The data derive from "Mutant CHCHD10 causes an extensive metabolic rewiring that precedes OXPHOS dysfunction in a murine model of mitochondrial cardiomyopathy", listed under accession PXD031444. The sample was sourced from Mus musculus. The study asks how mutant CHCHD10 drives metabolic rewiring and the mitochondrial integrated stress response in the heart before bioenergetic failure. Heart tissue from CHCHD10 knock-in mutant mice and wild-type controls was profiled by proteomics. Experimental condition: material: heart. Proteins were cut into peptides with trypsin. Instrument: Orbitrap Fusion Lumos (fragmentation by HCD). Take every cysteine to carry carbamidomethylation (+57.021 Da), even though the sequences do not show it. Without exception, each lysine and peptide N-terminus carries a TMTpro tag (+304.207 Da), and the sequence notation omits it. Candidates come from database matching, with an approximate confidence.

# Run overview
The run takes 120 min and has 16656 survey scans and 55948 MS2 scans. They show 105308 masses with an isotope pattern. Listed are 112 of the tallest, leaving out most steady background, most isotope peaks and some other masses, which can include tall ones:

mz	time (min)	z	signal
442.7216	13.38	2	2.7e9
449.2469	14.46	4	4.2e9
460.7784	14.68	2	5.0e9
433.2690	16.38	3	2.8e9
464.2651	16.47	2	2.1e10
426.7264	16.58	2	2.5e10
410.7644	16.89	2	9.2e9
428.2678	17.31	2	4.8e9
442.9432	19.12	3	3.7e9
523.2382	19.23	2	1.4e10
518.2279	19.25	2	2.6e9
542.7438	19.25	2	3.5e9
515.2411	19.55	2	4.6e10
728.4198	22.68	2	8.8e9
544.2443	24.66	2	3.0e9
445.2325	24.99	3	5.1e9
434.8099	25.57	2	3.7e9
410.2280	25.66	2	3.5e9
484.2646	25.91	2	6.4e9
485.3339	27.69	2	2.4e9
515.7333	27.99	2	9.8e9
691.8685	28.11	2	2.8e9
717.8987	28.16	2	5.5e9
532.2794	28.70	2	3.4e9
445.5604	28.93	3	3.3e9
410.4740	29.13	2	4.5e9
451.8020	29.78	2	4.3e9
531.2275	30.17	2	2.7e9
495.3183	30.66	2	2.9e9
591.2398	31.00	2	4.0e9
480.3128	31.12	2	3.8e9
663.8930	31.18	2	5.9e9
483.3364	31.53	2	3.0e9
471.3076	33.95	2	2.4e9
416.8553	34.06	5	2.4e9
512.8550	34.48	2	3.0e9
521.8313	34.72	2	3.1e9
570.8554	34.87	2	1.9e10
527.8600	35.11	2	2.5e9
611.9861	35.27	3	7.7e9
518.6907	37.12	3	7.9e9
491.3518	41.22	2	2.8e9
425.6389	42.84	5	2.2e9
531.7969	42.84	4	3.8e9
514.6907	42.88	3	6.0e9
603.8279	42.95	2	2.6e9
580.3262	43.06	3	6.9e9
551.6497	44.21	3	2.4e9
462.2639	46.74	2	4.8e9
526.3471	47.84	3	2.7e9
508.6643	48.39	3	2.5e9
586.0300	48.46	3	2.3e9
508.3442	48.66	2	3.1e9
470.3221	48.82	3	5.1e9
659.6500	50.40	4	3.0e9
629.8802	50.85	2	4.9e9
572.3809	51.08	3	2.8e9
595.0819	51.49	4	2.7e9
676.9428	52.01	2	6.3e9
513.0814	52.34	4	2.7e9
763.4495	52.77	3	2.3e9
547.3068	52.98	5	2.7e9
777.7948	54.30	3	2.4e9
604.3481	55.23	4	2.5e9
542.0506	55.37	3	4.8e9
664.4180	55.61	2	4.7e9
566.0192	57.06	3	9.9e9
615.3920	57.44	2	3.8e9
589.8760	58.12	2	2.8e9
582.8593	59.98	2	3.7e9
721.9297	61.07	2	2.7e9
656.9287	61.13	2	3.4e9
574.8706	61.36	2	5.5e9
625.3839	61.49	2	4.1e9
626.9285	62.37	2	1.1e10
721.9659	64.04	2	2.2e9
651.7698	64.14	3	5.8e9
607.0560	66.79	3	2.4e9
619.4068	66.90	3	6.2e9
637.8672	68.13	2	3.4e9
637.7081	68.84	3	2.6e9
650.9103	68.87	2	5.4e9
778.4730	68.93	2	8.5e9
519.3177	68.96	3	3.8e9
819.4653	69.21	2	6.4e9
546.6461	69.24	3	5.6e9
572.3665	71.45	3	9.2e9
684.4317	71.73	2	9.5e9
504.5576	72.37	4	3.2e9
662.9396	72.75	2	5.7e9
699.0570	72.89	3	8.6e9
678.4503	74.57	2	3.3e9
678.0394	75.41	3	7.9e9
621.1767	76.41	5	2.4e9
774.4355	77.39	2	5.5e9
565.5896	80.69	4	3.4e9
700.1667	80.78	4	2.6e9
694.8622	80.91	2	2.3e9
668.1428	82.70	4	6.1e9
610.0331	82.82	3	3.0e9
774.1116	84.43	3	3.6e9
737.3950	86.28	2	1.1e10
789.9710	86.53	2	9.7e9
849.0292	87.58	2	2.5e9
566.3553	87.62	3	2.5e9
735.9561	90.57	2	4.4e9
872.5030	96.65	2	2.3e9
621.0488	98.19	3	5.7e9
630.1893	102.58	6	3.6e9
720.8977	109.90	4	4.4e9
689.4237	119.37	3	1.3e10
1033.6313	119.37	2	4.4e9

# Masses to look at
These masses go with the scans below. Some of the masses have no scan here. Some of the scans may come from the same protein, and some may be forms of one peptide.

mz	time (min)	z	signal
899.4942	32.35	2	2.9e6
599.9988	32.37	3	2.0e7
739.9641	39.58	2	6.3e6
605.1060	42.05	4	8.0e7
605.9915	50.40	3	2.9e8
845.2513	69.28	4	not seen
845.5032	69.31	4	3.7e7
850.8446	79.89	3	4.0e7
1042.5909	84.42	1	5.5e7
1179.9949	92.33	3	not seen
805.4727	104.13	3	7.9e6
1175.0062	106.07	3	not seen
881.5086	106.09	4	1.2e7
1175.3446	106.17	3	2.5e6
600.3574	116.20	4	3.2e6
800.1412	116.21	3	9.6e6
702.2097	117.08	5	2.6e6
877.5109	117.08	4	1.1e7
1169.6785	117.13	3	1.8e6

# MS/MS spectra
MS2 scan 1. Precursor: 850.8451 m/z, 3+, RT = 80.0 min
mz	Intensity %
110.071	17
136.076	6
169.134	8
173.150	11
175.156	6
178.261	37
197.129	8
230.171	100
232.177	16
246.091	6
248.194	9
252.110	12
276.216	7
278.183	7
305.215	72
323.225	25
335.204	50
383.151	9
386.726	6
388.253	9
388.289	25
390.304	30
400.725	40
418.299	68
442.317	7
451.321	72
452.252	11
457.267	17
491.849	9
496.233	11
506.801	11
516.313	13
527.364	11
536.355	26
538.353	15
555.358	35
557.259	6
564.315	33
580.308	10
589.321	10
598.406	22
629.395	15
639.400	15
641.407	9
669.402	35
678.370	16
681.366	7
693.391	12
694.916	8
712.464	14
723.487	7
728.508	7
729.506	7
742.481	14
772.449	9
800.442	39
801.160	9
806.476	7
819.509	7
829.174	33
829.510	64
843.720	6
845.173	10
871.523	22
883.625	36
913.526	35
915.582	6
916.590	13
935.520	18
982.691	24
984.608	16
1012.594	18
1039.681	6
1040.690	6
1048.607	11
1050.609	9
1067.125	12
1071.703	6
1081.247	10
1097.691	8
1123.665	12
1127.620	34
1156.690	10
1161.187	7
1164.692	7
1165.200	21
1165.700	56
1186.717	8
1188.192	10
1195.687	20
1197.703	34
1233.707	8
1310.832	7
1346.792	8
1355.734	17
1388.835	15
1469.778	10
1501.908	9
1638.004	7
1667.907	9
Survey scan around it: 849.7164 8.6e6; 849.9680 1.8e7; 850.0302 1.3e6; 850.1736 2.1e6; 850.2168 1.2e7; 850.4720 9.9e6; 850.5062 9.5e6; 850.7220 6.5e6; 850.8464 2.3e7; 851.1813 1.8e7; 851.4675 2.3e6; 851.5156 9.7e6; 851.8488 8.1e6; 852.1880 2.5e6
Assignments:
451.321 y1 +K
883.625 y2 +K
442.317 y2^2
982.691 y3 +V
491.849 y3^2
598.406 y5^2 +NV
1310.832 y6 +D
712.464 y7^2 +L
1638.004 y9 +VD
819.509 y9^2
1067.125 y13^2
418.299 b1 +L
555.358 b2 +H
278.183 b2^2
669.402 b3 +N
335.204 b3^2
800.442 b4 +M
400.725 b4^2
913.526 b5 +I
457.267 b5^2
1012.594 b6 +V
506.801 b6^2
1127.620 b7 +D
564.315 b7^2
1355.734 b9 +LD
678.370 b9^2
1469.778 b10 +N
1667.907 b12 +VV
1050.609 b13^2 +K
390.304 a1
527.364 a2
641.407 a3
772.449 a4
845.173 p-NH3^3
246.091 internal NM
252.110 internal HN
383.151 internal HNM
496.233 internal HNMI
110.071 imm(H)
305.215 cleaved tag
Sequence: LHNMIVDLDNVVKK
Posterior probability: 99%
Probable second peptide in the scan: M(ox)QLLEIITTDKTSK (3+, m/z 850.51): y2 538.353, b2 580.308, y3 639.400, b3 693.391, b4 806.476, b5 935.520, b6 1048.607, y4 1071.703, y7 1388.835, y8 1501.908

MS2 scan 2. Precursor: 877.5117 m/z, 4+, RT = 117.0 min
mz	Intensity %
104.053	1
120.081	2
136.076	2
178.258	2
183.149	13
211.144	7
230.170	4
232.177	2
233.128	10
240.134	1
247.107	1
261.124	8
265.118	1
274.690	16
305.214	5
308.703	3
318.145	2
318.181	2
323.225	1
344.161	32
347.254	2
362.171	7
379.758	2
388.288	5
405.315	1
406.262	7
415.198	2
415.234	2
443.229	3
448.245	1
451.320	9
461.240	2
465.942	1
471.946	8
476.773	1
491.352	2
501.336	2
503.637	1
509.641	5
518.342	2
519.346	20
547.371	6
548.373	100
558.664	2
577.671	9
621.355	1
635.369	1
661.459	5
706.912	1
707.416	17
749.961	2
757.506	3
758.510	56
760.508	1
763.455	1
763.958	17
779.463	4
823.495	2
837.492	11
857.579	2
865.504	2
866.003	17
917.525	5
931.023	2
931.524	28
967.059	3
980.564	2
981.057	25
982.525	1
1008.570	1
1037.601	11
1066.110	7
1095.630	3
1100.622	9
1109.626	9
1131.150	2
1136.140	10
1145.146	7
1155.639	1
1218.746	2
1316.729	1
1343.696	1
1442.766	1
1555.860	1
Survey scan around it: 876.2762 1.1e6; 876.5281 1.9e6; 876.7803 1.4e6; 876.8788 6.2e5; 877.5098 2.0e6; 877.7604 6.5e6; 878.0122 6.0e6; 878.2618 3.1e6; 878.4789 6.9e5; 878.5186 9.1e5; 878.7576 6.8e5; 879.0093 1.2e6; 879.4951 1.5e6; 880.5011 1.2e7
Assignments:
451.320 y1 +K
548.373 y2 +P
274.690 y2^2
661.459 y3 +L
758.510 y4 +P
379.758 y4^2
857.579 y5 +V
1218.746 y8 +PYT
823.495 y13^2
917.525 y15^2 +GM
406.262 b1 +T
519.346 b2 +I
779.463 b4 +PY
707.416 b7^2 +SDK
763.958 b8^2 +L
837.492 b9^2 +F
866.003 b10^2 +G
931.524 b11^2 +M
981.057 b12^2 +V
1037.601 b13^2 +L
1066.110 b14^2 +G
1109.626 b15^2 +S
1145.146 b16^2 +A
501.336 b2-H2O
1100.622 b15-H2O^2
1136.140 b16-H2O^2
1316.729 b19-H2O^2
491.352 a2
183.149 internal IP-CO
211.144 internal IP
233.128 internal PY-CO
247.107 internal YT-H2O
261.124 internal PY
265.118 internal YT
318.181 internal LFG
344.161 internal PYT-H2O
362.171 internal PYT
461.240 internal IPYS
635.369 internal SDK
1008.570 internal PYSDKL
104.053 imm(M)
120.081 imm(F)
136.076 imm(Y)
305.214 cleaved tag
Sequence: TIPYSDKLFGMVLGSAPYTVPLPK
Posterior probability: 99%

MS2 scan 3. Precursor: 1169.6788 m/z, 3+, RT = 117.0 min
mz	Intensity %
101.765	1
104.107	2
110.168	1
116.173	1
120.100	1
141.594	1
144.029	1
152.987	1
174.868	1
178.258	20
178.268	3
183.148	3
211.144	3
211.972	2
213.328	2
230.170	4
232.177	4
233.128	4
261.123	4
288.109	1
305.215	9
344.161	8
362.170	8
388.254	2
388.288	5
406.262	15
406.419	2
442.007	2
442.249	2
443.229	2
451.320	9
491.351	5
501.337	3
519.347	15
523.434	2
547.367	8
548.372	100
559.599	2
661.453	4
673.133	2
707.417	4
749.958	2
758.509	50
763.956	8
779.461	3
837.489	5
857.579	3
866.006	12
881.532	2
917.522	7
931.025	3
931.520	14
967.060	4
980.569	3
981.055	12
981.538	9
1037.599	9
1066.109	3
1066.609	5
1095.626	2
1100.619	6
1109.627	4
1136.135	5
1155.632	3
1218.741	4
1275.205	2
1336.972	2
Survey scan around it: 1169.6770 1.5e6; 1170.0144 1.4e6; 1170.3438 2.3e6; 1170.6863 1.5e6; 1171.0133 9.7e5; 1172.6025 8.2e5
Same neutral mass as scan 2, in a different charge state and at about the same time. The peaks in common include scan 2's b15^2, y1, y2, y3, y4, y5, y8 and y15^2.
Assignments:
451.320 y1 +K
548.372 y2 +P
661.453 y3 +L
758.509 y4 +P
857.579 y5 +V
1218.741 y8 +PYT
917.522 y15^2
406.262 b1 +T
519.347 b2 +I
779.461 b4 +PY
707.417 b7^2 +SDK
763.956 b8^2 +L
837.489 b9^2 +F
866.006 b10^2 +G
931.520 b11^2 +M
981.055 b12^2 +V
1037.599 b13^2 +L
1066.109 b14^2 +G
1109.627 b15^2 +S
1275.205 b18^2 +APY
501.337 b2-H2O
1100.619 b15-H2O^2
1136.135 b16-H2O^2
491.351 a2
183.148 internal IP-CO
211.144 internal IP
233.128 internal PY-CO
261.123 internal PY
344.161 internal PYT-H2O
362.170 internal PYT
305.215 cleaved tag
1066.609 b14^2 iso1
Sequence: TIPYSDKLFGMVLGSAPYTVPLPK
Posterior probability: 99%

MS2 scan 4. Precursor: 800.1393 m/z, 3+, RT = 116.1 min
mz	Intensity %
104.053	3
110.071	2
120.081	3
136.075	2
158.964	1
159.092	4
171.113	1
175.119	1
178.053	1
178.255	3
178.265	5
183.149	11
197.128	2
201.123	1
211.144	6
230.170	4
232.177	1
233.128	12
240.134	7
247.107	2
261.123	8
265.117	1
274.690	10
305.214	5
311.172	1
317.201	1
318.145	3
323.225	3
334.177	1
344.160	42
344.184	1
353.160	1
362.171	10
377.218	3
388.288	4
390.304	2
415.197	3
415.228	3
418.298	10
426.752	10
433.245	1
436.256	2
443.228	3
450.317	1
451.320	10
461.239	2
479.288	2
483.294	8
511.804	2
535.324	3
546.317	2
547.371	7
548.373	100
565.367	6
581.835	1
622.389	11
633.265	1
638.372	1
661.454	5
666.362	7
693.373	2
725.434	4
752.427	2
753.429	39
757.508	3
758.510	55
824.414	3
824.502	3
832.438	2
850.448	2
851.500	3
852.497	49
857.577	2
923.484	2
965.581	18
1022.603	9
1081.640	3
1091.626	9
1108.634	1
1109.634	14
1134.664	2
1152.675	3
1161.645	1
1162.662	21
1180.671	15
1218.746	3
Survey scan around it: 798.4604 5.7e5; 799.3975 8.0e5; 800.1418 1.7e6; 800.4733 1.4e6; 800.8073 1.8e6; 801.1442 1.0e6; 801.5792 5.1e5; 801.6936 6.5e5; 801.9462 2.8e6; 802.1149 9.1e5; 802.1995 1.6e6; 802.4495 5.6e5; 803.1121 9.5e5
Relative to scan 3, the neutral mass is about 1108.62 Da lighter. Shared peaks include scan 3's y1, y2, y3, y4, y5 and y8.
Assignments:
451.320 y1 +K
548.373 y2 +P
274.690 y2^2
661.454 y3 +L
758.510 y4 +P
857.577 y5 +V
1218.746 y8 +PYT
418.298 b1 +L
565.367 b2 +F
622.389 b3 +G
753.429 b4 +M
852.497 b5 +V
965.581 b6 +L
1022.603 b7 +G
1109.634 b8 +S
1180.671 b9 +A
1091.626 b8-H2O
1162.662 b9-H2O
390.304 a1
725.434 a4
824.502 a5
1081.640 a8
1152.675 a9
171.113 internal LG
183.149 internal PL-CO
197.128 internal VP
201.123 internal TV
211.144 internal PL
233.128 internal PY-CO
247.107 internal YT-H2O
261.123 internal PY
265.117 internal YT
344.160 internal PYT-H2O
362.171 internal PYT
461.239 internal PYTV
104.053 imm(M)
120.081 imm(F)
136.075 imm(Y)
305.214 cleaved tag
Sequence: LFGMVLGSAPYTVPLPK
Posterior probability: 99%

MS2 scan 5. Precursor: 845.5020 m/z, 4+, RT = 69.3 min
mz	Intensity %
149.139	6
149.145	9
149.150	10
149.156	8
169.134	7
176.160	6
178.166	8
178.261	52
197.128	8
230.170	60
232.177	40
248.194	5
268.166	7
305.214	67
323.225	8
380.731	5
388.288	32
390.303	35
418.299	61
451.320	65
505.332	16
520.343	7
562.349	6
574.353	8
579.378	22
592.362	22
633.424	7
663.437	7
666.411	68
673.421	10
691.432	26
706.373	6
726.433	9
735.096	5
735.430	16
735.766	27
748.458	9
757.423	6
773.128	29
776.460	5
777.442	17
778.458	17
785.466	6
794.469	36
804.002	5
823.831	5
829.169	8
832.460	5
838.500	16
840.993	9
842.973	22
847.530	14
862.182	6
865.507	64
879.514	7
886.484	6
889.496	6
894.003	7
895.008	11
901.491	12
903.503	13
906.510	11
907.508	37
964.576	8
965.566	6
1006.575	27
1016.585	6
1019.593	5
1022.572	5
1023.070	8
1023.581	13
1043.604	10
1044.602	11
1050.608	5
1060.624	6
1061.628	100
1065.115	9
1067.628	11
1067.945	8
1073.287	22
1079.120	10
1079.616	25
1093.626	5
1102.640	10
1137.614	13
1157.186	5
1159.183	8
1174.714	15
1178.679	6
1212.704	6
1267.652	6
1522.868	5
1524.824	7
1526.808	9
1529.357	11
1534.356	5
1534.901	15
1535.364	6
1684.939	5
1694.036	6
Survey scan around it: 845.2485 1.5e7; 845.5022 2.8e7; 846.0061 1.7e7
Assignments:
451.320 y1 +K
579.378 y2 +Q
666.411 y3 +S
794.469 y4 +Q
865.507 y5 +A
964.576 y6 +V
1061.628 y7 +P
1174.714 y8 +L
804.002 y9^2 +K
1694.036 y10 +S
847.530 y10^2
418.299 b1 +I
505.332 b2 +S
592.362 b3 +S
691.432 b4 +V
778.458 b5 +S
907.508 b6 +E
1006.575 b7 +V
1137.614 b8 +M
785.466 b9^2 +K
1684.939 b10 +D
842.973 b10^2
886.484 b11^2 +S
1102.640 b12^2 +K
735.430 b12^3
1159.183 b13^2 +L
773.128 b13^3
838.500 b15^3 +PV
862.182 b16^3 +A
562.349 y2-NH3
776.460 y4-H2O
777.442 y4-NH3
1044.602 y7-NH3
574.353 b3-H2O
673.421 b4-H2O
889.496 b6-H2O
1093.626 b12-H2O^2
390.303 a1
663.437 a4
879.514 a6
840.993 p-NH3^4
169.134 internal PV-CO
197.128 internal PV
268.166 internal PVA
520.343 internal SK
633.424 internal SKL
748.458 internal DSKL
305.214 cleaved tag
735.766 b12^3 iso1
Sequence: ISSVSEVMKDSKLPVAQSQK with an M+1 precursor
Posterior probability: 99%

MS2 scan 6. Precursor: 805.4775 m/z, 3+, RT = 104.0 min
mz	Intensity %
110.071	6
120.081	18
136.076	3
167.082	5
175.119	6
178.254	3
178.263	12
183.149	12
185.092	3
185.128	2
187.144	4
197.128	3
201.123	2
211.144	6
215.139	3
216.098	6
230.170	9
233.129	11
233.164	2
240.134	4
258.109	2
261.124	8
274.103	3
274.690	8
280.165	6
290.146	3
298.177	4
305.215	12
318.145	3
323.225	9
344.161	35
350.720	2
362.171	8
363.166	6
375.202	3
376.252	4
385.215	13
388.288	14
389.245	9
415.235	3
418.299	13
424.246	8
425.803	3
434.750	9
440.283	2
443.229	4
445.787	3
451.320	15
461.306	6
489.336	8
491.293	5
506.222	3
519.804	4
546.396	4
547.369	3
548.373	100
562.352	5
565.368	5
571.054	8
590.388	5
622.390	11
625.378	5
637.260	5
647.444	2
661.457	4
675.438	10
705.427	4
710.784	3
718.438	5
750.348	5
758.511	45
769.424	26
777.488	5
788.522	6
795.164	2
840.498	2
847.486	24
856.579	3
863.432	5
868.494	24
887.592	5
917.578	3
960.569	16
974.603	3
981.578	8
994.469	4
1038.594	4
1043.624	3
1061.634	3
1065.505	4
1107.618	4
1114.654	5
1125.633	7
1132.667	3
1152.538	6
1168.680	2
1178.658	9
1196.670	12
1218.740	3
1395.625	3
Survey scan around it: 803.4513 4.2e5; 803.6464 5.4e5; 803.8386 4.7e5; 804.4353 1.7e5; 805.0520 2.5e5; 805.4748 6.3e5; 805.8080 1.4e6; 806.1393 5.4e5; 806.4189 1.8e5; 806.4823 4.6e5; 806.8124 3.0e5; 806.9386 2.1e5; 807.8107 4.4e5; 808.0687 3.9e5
Against scan 4, this peptide measures about 16.01 Da heavier. Recurring here: that scan's b2, b3, y1, y2, y2^2, y3, y4 and y8. Moved by the same mass: that scan's b5 to 868.494, b6 to 981.578, b7 to 1038.594, b8 to 1125.633, b9 to 1196.670.
Assignments:
451.320 y1 +K
548.373 y2 +P
274.690 y2^2
661.457 y3 +L
758.511 y4 +P
1218.740 y8
418.299 b1 +L
565.368 b2 +F
622.390 b3 +G
769.424 b4 +M(ox)
868.494 b5 +V
981.578 b6 +L
1038.594 b7 +G
1125.633 b8 +S
1196.670 b9 +A
705.427 b4-CH4SO
917.578 b6-CH4SO
974.603 b7-CH4SO
1061.634 b8-CH4SO
1107.618 b8-H2O
1132.667 b9-CH4SO
1178.658 b9-H2O
840.498 a5
1168.680 a9
183.149 internal PL-CO
197.128 internal VP
201.123 internal TV
211.144 internal PL
216.098 internal GSA
233.129 internal PY-CO
261.124 internal PY
280.165 internal TVP-H2O
298.177 internal TVP
344.161 internal PYT-H2O
362.171 internal PYT
120.081 imm(F)
136.076 imm(Y)
305.215 cleaved tag
Sequence: LFGM(ox)VLGSAPYTVPLPK
Posterior probability: 90%

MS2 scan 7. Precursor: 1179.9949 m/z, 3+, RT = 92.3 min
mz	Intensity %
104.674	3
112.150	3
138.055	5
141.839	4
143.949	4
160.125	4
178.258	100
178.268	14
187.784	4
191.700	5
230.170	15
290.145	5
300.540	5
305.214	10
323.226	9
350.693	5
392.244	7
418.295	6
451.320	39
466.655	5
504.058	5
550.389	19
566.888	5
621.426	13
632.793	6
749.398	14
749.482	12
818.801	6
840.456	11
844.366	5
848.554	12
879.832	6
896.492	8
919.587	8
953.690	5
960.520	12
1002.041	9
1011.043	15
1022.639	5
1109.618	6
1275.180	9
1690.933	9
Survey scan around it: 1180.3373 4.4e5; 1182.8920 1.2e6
Assignments:
451.320 y1 +K
550.389 y2 +V
621.426 y3 +A
749.482 y4 +Q
848.554 y5 +V
919.587 y6 +A
392.244 b1 +S
749.398 b4 +LED
896.492 b14^2
960.520 b15^2 +Q
1011.043 b16^2 +T
1002.041 b16-H2O^2
305.214 cleaved tag
Sequence: SLEDALNRTSSVTLQTITAQNAAVQAVK
Posterior probability: 90%

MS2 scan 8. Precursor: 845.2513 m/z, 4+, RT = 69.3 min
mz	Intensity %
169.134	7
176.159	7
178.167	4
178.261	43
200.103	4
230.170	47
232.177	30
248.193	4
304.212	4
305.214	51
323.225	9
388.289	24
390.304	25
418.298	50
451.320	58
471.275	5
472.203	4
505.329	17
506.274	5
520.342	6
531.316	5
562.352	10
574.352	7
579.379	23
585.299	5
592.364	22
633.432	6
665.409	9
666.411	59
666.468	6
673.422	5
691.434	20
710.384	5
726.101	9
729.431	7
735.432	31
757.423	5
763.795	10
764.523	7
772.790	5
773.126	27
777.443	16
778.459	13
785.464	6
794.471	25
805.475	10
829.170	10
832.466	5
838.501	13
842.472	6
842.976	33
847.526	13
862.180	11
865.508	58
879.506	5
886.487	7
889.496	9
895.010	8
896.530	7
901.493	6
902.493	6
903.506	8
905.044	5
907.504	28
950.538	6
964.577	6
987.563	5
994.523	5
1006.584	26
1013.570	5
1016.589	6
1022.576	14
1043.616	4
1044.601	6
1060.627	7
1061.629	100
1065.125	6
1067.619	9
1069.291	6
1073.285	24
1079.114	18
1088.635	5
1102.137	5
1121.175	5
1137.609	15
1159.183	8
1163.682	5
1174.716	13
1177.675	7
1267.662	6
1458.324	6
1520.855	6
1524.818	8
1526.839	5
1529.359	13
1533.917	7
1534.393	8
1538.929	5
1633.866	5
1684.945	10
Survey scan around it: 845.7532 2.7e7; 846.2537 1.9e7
Assignments:
451.320 y1 +K
579.379 y2 +Q
666.411 y3 +S
794.471 y4 +Q
865.508 y5 +A
964.577 y6 +V
1061.629 y7 +P
531.316 y7^2
1174.716 y8 +L
847.526 y10^2 +SK
905.044 y11^2 +D
896.530 y16^3
987.563 y19^3 +SSV
418.298 b1 +I
505.329 b2 +S
592.364 b3 +S
691.434 b4 +V
778.459 b5 +S
907.504 b6 +E
1006.584 b7 +V
1137.609 b8 +M
785.464 b9^2 +K
1684.945 b10 +D
842.976 b10^2
886.487 b11^2 +S
735.432 b12^3 +K
1159.183 b13^2 +L
773.126 b13^3
805.475 b14^3 +P
838.501 b15^3 +V
862.180 b16^3 +A
562.352 y2-NH3
777.443 y4-NH3
1043.616 y7-H2O
1044.601 y7-NH3
574.352 b3-H2O
673.422 b4-H2O
889.496 b6-H2O
390.304 a1
879.506 a6
200.103 internal AQ
520.342 internal SK
305.214 cleaved tag
Sequence: ISSVSEVMKDSKLPVAQSQK
Posterior probability: 99%

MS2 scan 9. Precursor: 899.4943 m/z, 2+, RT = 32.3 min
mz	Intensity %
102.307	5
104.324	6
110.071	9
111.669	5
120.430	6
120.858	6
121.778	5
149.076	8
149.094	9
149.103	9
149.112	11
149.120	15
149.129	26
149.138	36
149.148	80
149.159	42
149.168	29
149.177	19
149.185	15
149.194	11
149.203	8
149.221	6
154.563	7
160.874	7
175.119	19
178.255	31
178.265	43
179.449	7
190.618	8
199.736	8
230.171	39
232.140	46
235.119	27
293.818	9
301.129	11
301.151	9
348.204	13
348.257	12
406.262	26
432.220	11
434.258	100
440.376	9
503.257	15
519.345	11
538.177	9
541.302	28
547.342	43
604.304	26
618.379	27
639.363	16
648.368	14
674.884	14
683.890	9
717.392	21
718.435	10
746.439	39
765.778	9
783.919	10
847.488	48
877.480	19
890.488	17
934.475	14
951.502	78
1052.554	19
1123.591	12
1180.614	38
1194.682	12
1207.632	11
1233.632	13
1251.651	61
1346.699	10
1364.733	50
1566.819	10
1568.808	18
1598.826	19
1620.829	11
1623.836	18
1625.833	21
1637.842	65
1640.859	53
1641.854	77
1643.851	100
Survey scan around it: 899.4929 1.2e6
Assignments:
175.119 y1 +R
232.140 y2 +G
432.220 y4 +AE
503.257 y5 +A
604.304 y6 +T
717.392 y7 +I
951.502 y9 +PH
1052.554 y10 +T
1123.591 y11 +A
1180.614 y12 +G
1251.651 y13 +A
1364.733 y14 +I
434.258 b1 +E
547.342 b2 +I
618.379 b3 +A
746.439 b5 +GA
847.488 b6 +T
541.302 b8^2 +PH
1194.682 b9 +I
648.368 b10^2 +T
683.890 b11^2 +A
783.919 b13^2 +AE
934.475 y9-NH3
1233.632 y13-H2O
639.363 b10-H2O^2
674.884 b11-H2O^2
406.262 a1
519.345 a2
890.488 p-H2O^2
235.119 internal PH
301.151 internal AGAT
348.204 internal PHI
110.071 imm(H)
Sequence: EIAGATPHITAAEGR
Posterior probability: 99%

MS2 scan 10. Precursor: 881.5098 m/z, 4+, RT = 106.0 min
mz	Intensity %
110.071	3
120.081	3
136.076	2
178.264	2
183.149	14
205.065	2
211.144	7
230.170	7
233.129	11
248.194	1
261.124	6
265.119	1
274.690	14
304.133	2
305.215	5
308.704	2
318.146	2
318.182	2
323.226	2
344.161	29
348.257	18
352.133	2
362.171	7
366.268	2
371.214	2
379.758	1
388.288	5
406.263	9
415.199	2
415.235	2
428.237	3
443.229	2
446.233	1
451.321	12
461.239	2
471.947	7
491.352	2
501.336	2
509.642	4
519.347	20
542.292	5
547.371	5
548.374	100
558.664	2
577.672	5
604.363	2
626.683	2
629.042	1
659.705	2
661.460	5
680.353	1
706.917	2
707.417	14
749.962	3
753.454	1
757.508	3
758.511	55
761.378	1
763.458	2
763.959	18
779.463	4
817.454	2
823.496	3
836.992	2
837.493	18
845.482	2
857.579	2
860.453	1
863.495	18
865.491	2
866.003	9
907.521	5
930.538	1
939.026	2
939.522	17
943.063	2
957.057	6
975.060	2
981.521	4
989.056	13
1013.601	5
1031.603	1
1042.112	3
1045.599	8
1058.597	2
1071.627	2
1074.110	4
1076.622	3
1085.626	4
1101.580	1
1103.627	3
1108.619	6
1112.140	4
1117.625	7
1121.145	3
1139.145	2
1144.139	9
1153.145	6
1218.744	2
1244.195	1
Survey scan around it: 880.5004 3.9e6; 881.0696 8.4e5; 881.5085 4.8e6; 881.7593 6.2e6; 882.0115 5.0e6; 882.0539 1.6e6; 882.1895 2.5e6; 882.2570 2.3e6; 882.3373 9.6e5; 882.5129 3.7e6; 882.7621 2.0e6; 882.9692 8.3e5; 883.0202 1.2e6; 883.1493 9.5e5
Against scan 2, the neutral mass is about 15.99 Da heavier. Recurring here: that scan's y2, y2^2, y3, y4, y4^2, y5, y8 and y13^2. Moved by the same mass, divided by the ion's charge: scan 2's b11^2 to 939.522, b12^2 to 989.056, b13^2 to 1045.599, b14^2 to 1074.110, b15^2 to 1117.625.
Assignments:
451.321 y1 +K
548.374 y2 +P
274.690 y2^2
661.460 y3 +L
758.511 y4 +P
379.758 y4^2
857.579 y5 +V
1218.744 y8 +PYT
823.496 y13^2
406.263 b1 +T
519.347 b2 +I
779.463 b4 +PY
981.521 b6 +SD
707.417 b7^2 +K
763.959 b8^2 +L
837.493 b9^2 +F
866.003 b10^2 +G
939.522 b11^2 +M(ox)
989.056 b12^2 +V
1045.599 b13^2 +L
1074.110 b14^2 +G
1117.625 b15^2 +S
1153.145 b16^2 +A
501.336 b2-H2O
1108.619 b15-H2O^2
1144.139 b16-H2O^2
491.352 a2
183.149 internal IP-CO
205.065 internal GM(ox)
211.144 internal IP
233.129 internal PY-CO
261.124 internal PY
265.119 internal YT
304.133 internal GM(ox)V
318.182 internal LFG
344.161 internal PYT-H2O
352.133 internal FGM(ox)
362.171 internal PYT
461.239 internal IPYS
120.081 imm(F)
136.076 imm(Y)
305.215 cleaved tag
Sequence: TIPYSDKLFGM(ox)VLGSAPYTVPLPK
Posterior probability: 99%

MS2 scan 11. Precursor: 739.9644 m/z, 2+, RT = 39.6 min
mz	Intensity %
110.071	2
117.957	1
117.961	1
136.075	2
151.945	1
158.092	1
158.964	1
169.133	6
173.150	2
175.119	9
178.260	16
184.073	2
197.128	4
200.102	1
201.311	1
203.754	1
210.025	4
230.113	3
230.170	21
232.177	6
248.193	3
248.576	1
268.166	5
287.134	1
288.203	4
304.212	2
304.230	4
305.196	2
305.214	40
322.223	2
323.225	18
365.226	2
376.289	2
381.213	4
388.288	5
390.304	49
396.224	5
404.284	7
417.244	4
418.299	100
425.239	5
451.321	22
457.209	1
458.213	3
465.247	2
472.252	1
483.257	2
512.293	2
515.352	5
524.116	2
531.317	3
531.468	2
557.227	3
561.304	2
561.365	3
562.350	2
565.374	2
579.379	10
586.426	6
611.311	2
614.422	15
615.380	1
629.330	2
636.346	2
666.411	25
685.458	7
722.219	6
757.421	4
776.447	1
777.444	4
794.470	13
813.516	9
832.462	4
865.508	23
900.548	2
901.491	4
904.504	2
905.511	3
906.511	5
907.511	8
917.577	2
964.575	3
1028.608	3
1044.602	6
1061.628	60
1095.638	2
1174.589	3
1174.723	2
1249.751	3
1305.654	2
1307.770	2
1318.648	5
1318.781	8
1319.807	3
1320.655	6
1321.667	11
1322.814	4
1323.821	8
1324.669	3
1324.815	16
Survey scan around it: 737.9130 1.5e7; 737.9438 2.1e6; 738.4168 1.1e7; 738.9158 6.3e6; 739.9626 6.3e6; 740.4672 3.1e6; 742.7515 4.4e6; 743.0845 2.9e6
Relative to scan 8, the neutral mass is about 1899.06 Da lighter. Shared peaks include that scan's y1, y2, y3, y4, y5, y6, y7 and y7^2.
Assignments:
451.321 y1 +K
579.379 y2 +Q
666.411 y3 +S
794.470 y4 +Q
865.508 y5 +A
964.575 y6 +V
1061.628 y7 +P
531.317 y7^2
418.299 b1 +L
515.352 b2 +P
614.422 b3 +V
685.458 b4 +A
813.516 b5 +Q
900.548 b6 +S
1028.608 b7 +Q
561.365 y2-H2O
562.350 y2-NH3
777.444 y4-NH3
1044.602 y7-NH3
390.304 a1
586.426 a3
169.133 internal PV-CO
197.128 internal PV
200.102 internal AQ
268.166 internal PVA
287.134 internal AQS
396.224 internal PVAQ
483.257 internal PVAQS
611.311 internal PVAQSQ
305.214 cleaved tag
Sequence: LPVAQSQK
Posterior probability: 99%

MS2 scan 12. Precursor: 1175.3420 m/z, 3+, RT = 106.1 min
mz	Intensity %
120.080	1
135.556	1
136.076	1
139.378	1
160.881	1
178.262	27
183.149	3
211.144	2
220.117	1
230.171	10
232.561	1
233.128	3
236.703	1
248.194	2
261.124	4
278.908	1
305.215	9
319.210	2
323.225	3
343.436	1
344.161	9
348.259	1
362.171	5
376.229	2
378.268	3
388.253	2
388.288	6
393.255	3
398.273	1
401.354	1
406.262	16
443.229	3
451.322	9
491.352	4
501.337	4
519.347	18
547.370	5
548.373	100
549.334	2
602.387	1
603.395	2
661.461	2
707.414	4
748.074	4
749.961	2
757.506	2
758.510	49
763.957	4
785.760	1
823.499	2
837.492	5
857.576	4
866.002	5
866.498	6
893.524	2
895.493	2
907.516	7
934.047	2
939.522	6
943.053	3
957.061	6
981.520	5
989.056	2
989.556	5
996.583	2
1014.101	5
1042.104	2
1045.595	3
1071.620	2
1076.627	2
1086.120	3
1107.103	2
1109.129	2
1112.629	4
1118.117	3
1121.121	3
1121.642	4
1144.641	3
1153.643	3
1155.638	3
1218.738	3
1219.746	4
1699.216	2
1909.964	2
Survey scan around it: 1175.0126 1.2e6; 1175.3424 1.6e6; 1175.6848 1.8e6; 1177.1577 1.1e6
Assignments:
451.322 y1 +K
548.373 y2 +P
661.461 y3 +L
758.510 y4 +P
857.576 y5 +V
1218.738 y8 +PYT
823.499 y13^2
406.262 b1 +T
519.347 b2 +I
866.498 b5 +PYS
981.520 b6 +D
707.414 b7^2 +K
763.957 b8^2 +L
837.492 b9^2 +F
866.002 b10^2 +G
939.522 b11^2 +M(ox)
989.056 b12^2 +V
1045.595 b13^2 +L
501.337 b2-H2O
1144.641 b16-NH3^2
378.268 a1
491.352 a2
183.149 internal IP-CO
211.144 internal IP
233.128 internal PY-CO
261.124 internal PY
344.161 internal PYT-H2O
362.171 internal PYT
120.080 imm(F)
136.076 imm(Y)
305.215 cleaved tag
989.556 b12^2 iso1
1219.746 y8 iso1
Sequence: TIPYSDKLFGM(ox)VLGSAPYTVPLPK with an M+1 precursor
Posterior probability: 99%

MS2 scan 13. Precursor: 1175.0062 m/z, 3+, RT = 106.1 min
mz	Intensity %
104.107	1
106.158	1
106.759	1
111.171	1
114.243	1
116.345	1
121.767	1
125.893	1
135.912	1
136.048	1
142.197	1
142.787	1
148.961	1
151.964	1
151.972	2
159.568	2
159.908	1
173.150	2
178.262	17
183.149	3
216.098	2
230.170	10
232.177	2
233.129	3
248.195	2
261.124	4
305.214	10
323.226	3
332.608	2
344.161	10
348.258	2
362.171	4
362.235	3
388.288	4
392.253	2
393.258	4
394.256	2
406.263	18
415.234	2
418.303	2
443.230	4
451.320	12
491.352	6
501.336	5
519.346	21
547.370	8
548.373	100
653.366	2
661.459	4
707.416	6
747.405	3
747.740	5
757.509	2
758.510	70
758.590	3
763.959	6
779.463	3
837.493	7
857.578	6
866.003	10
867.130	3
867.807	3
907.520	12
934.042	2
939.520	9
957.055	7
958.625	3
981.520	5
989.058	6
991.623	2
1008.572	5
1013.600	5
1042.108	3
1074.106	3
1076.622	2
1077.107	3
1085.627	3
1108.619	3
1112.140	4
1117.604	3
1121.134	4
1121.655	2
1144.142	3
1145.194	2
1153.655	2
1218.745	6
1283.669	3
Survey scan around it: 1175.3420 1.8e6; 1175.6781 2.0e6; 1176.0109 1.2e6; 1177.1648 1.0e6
The same neutral mass as scan 10, in a different charge state and at about the same time. Shared peaks include scan 10's b12^2, b14^2, y1, y2, y3, y4, y5 and y8.
Assignments:
451.320 y1 +K
548.373 y2 +P
661.459 y3 +L
758.510 y4 +P
857.578 y5 +V
958.625 y6 +T
1218.745 y8 +PY
406.263 b1 +T
519.346 b2 +I
779.463 b4 +PY
981.520 b6 +SD
707.416 b7^2 +K
763.959 b8^2 +L
837.493 b9^2 +F
866.003 b10^2 +G
939.520 b11^2 +M(ox)
989.058 b12^2 +V
1074.106 b14^2 +LG
501.336 b2-H2O
1108.619 b15-H2O^2
1144.142 b16-H2O^2
491.352 a2
216.098 internal GSA
233.129 internal PY-CO
261.124 internal PY
344.161 internal PYT-H2O
362.171 internal PYT
1008.572 internal PYSDKL
305.214 cleaved tag
Sequence: TIPYSDKLFGM(ox)VLGSAPYTVPLPK
Posterior probability: 99%

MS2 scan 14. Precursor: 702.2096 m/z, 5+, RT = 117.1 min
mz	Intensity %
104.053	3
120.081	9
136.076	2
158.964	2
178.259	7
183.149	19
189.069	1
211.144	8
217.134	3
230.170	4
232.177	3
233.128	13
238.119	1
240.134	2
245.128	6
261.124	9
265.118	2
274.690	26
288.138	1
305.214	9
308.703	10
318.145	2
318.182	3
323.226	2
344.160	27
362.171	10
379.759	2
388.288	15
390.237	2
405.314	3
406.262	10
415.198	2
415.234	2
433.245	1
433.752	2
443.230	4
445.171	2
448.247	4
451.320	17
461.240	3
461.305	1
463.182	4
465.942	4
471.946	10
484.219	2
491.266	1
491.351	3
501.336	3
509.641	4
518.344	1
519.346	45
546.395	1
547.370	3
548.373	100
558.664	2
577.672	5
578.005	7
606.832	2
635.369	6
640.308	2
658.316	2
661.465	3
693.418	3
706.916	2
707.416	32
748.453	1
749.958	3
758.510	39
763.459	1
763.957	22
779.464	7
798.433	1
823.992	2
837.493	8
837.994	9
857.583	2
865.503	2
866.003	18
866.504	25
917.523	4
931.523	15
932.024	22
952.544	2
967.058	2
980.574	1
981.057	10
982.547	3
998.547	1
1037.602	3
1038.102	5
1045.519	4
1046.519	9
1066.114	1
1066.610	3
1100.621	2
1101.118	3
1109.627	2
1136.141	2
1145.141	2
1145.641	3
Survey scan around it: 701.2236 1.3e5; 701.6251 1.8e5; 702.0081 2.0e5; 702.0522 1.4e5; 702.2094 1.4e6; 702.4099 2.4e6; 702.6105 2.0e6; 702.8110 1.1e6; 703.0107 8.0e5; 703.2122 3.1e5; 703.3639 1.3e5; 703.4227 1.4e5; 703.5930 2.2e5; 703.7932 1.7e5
Same neutral mass as scan 3, in a different charge state and at about the same time. Shared peaks include that scan's b13^2, b14^2, b15^2, y1, y2, y4, y5 and y15^2.
Assignments:
451.320 y1 +K
548.373 y2 +P
274.690 y2^2
758.510 y4 +PL
379.759 y4^2
857.583 y5 +V
917.523 y15^2
406.262 b1 +T
519.346 b2 +I
779.464 b4 +PY
707.416 b7^2 +SDK
763.957 b8^2 +L
837.493 b9^2 +F
866.003 b10^2 +G
931.523 b11^2 +M
981.057 b12^2 +V
1037.602 b13^2 +L
1066.114 b14^2 +G
1109.627 b15^2 +S
1145.141 b16^2 +A
982.547 y16-NH3^2
501.336 b2-H2O
1100.621 b15-H2O^2
1101.118 b15-NH3^2
1136.141 b16-H2O^2
491.351 a2
183.149 internal IP-CO
189.069 internal GM
211.144 internal IP
233.128 internal PY-CO
261.124 internal PY
265.118 internal YT
288.138 internal GMV
318.182 internal LFG
344.160 internal PYT-H2O
362.171 internal PYT
461.240 internal IPYS
463.182 internal PYSD
546.395 internal KL
635.369 internal SDK
748.453 internal SDKL
798.433 internal YSDK
104.053 imm(M)
120.081 imm(F)
136.076 imm(Y)
305.214 cleaved tag
837.994 b9^2 iso1
866.504 b10^2 iso1
932.024 b11^2 iso1
1038.102 b13^2 iso1
1066.610 b14^2 iso1
1145.641 b16^2 iso1
Sequence: TIPYSDKLFGMVLGSAPYTVPLPK
Posterior probability: 99%

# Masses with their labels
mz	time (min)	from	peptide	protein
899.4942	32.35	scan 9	EIAGATPHITAAEGR	Immt
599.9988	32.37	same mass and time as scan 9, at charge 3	EIAGATPHITAAEGR	Immt
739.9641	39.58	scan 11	LPVAQSQK	Immt
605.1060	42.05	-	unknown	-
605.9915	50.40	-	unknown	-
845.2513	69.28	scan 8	ISSVSEVMKDSKLPVAQSQK	Immt
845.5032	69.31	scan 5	ISSVSEVMKDSKLPVAQSQK with an M+1 precursor	Immt
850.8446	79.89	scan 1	LHNMIVDLDNVVKK	Immt
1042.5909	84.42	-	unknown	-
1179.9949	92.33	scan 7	SLEDALNRTSSVTLQTITAQNAAVQAVK	Immt
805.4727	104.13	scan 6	LFGM(ox)VLGSAPYTVPLPK	Immt
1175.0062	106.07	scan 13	TIPYSDKLFGM(ox)VLGSAPYTVPLPK	Immt
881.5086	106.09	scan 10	TIPYSDKLFGM(ox)VLGSAPYTVPLPK	Immt
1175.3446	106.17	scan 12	TIPYSDKLFGM(ox)VLGSAPYTVPLPK with an M+1 precursor	Immt
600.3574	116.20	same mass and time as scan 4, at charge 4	LFGMVLGSAPYTVPLPK	Immt
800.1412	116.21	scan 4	LFGMVLGSAPYTVPLPK	Immt
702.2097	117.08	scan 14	TIPYSDKLFGMVLGSAPYTVPLPK	Immt
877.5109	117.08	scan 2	TIPYSDKLFGMVLGSAPYTVPLPK	Immt
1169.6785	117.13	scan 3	TIPYSDKLFGMVLGSAPYTVPLPK	Immt

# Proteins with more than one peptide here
- Scans 1, 2, 3, 4, 5, 6, 7, 8, 9, 10, 11, 12, 13 and 14: 7 peptides of MICOS complex subunit Mic60 (Immt, Q8CAQ8). These scans cover residues 78-101, 111-130, 222-249 and 315-343 of its 757 residues.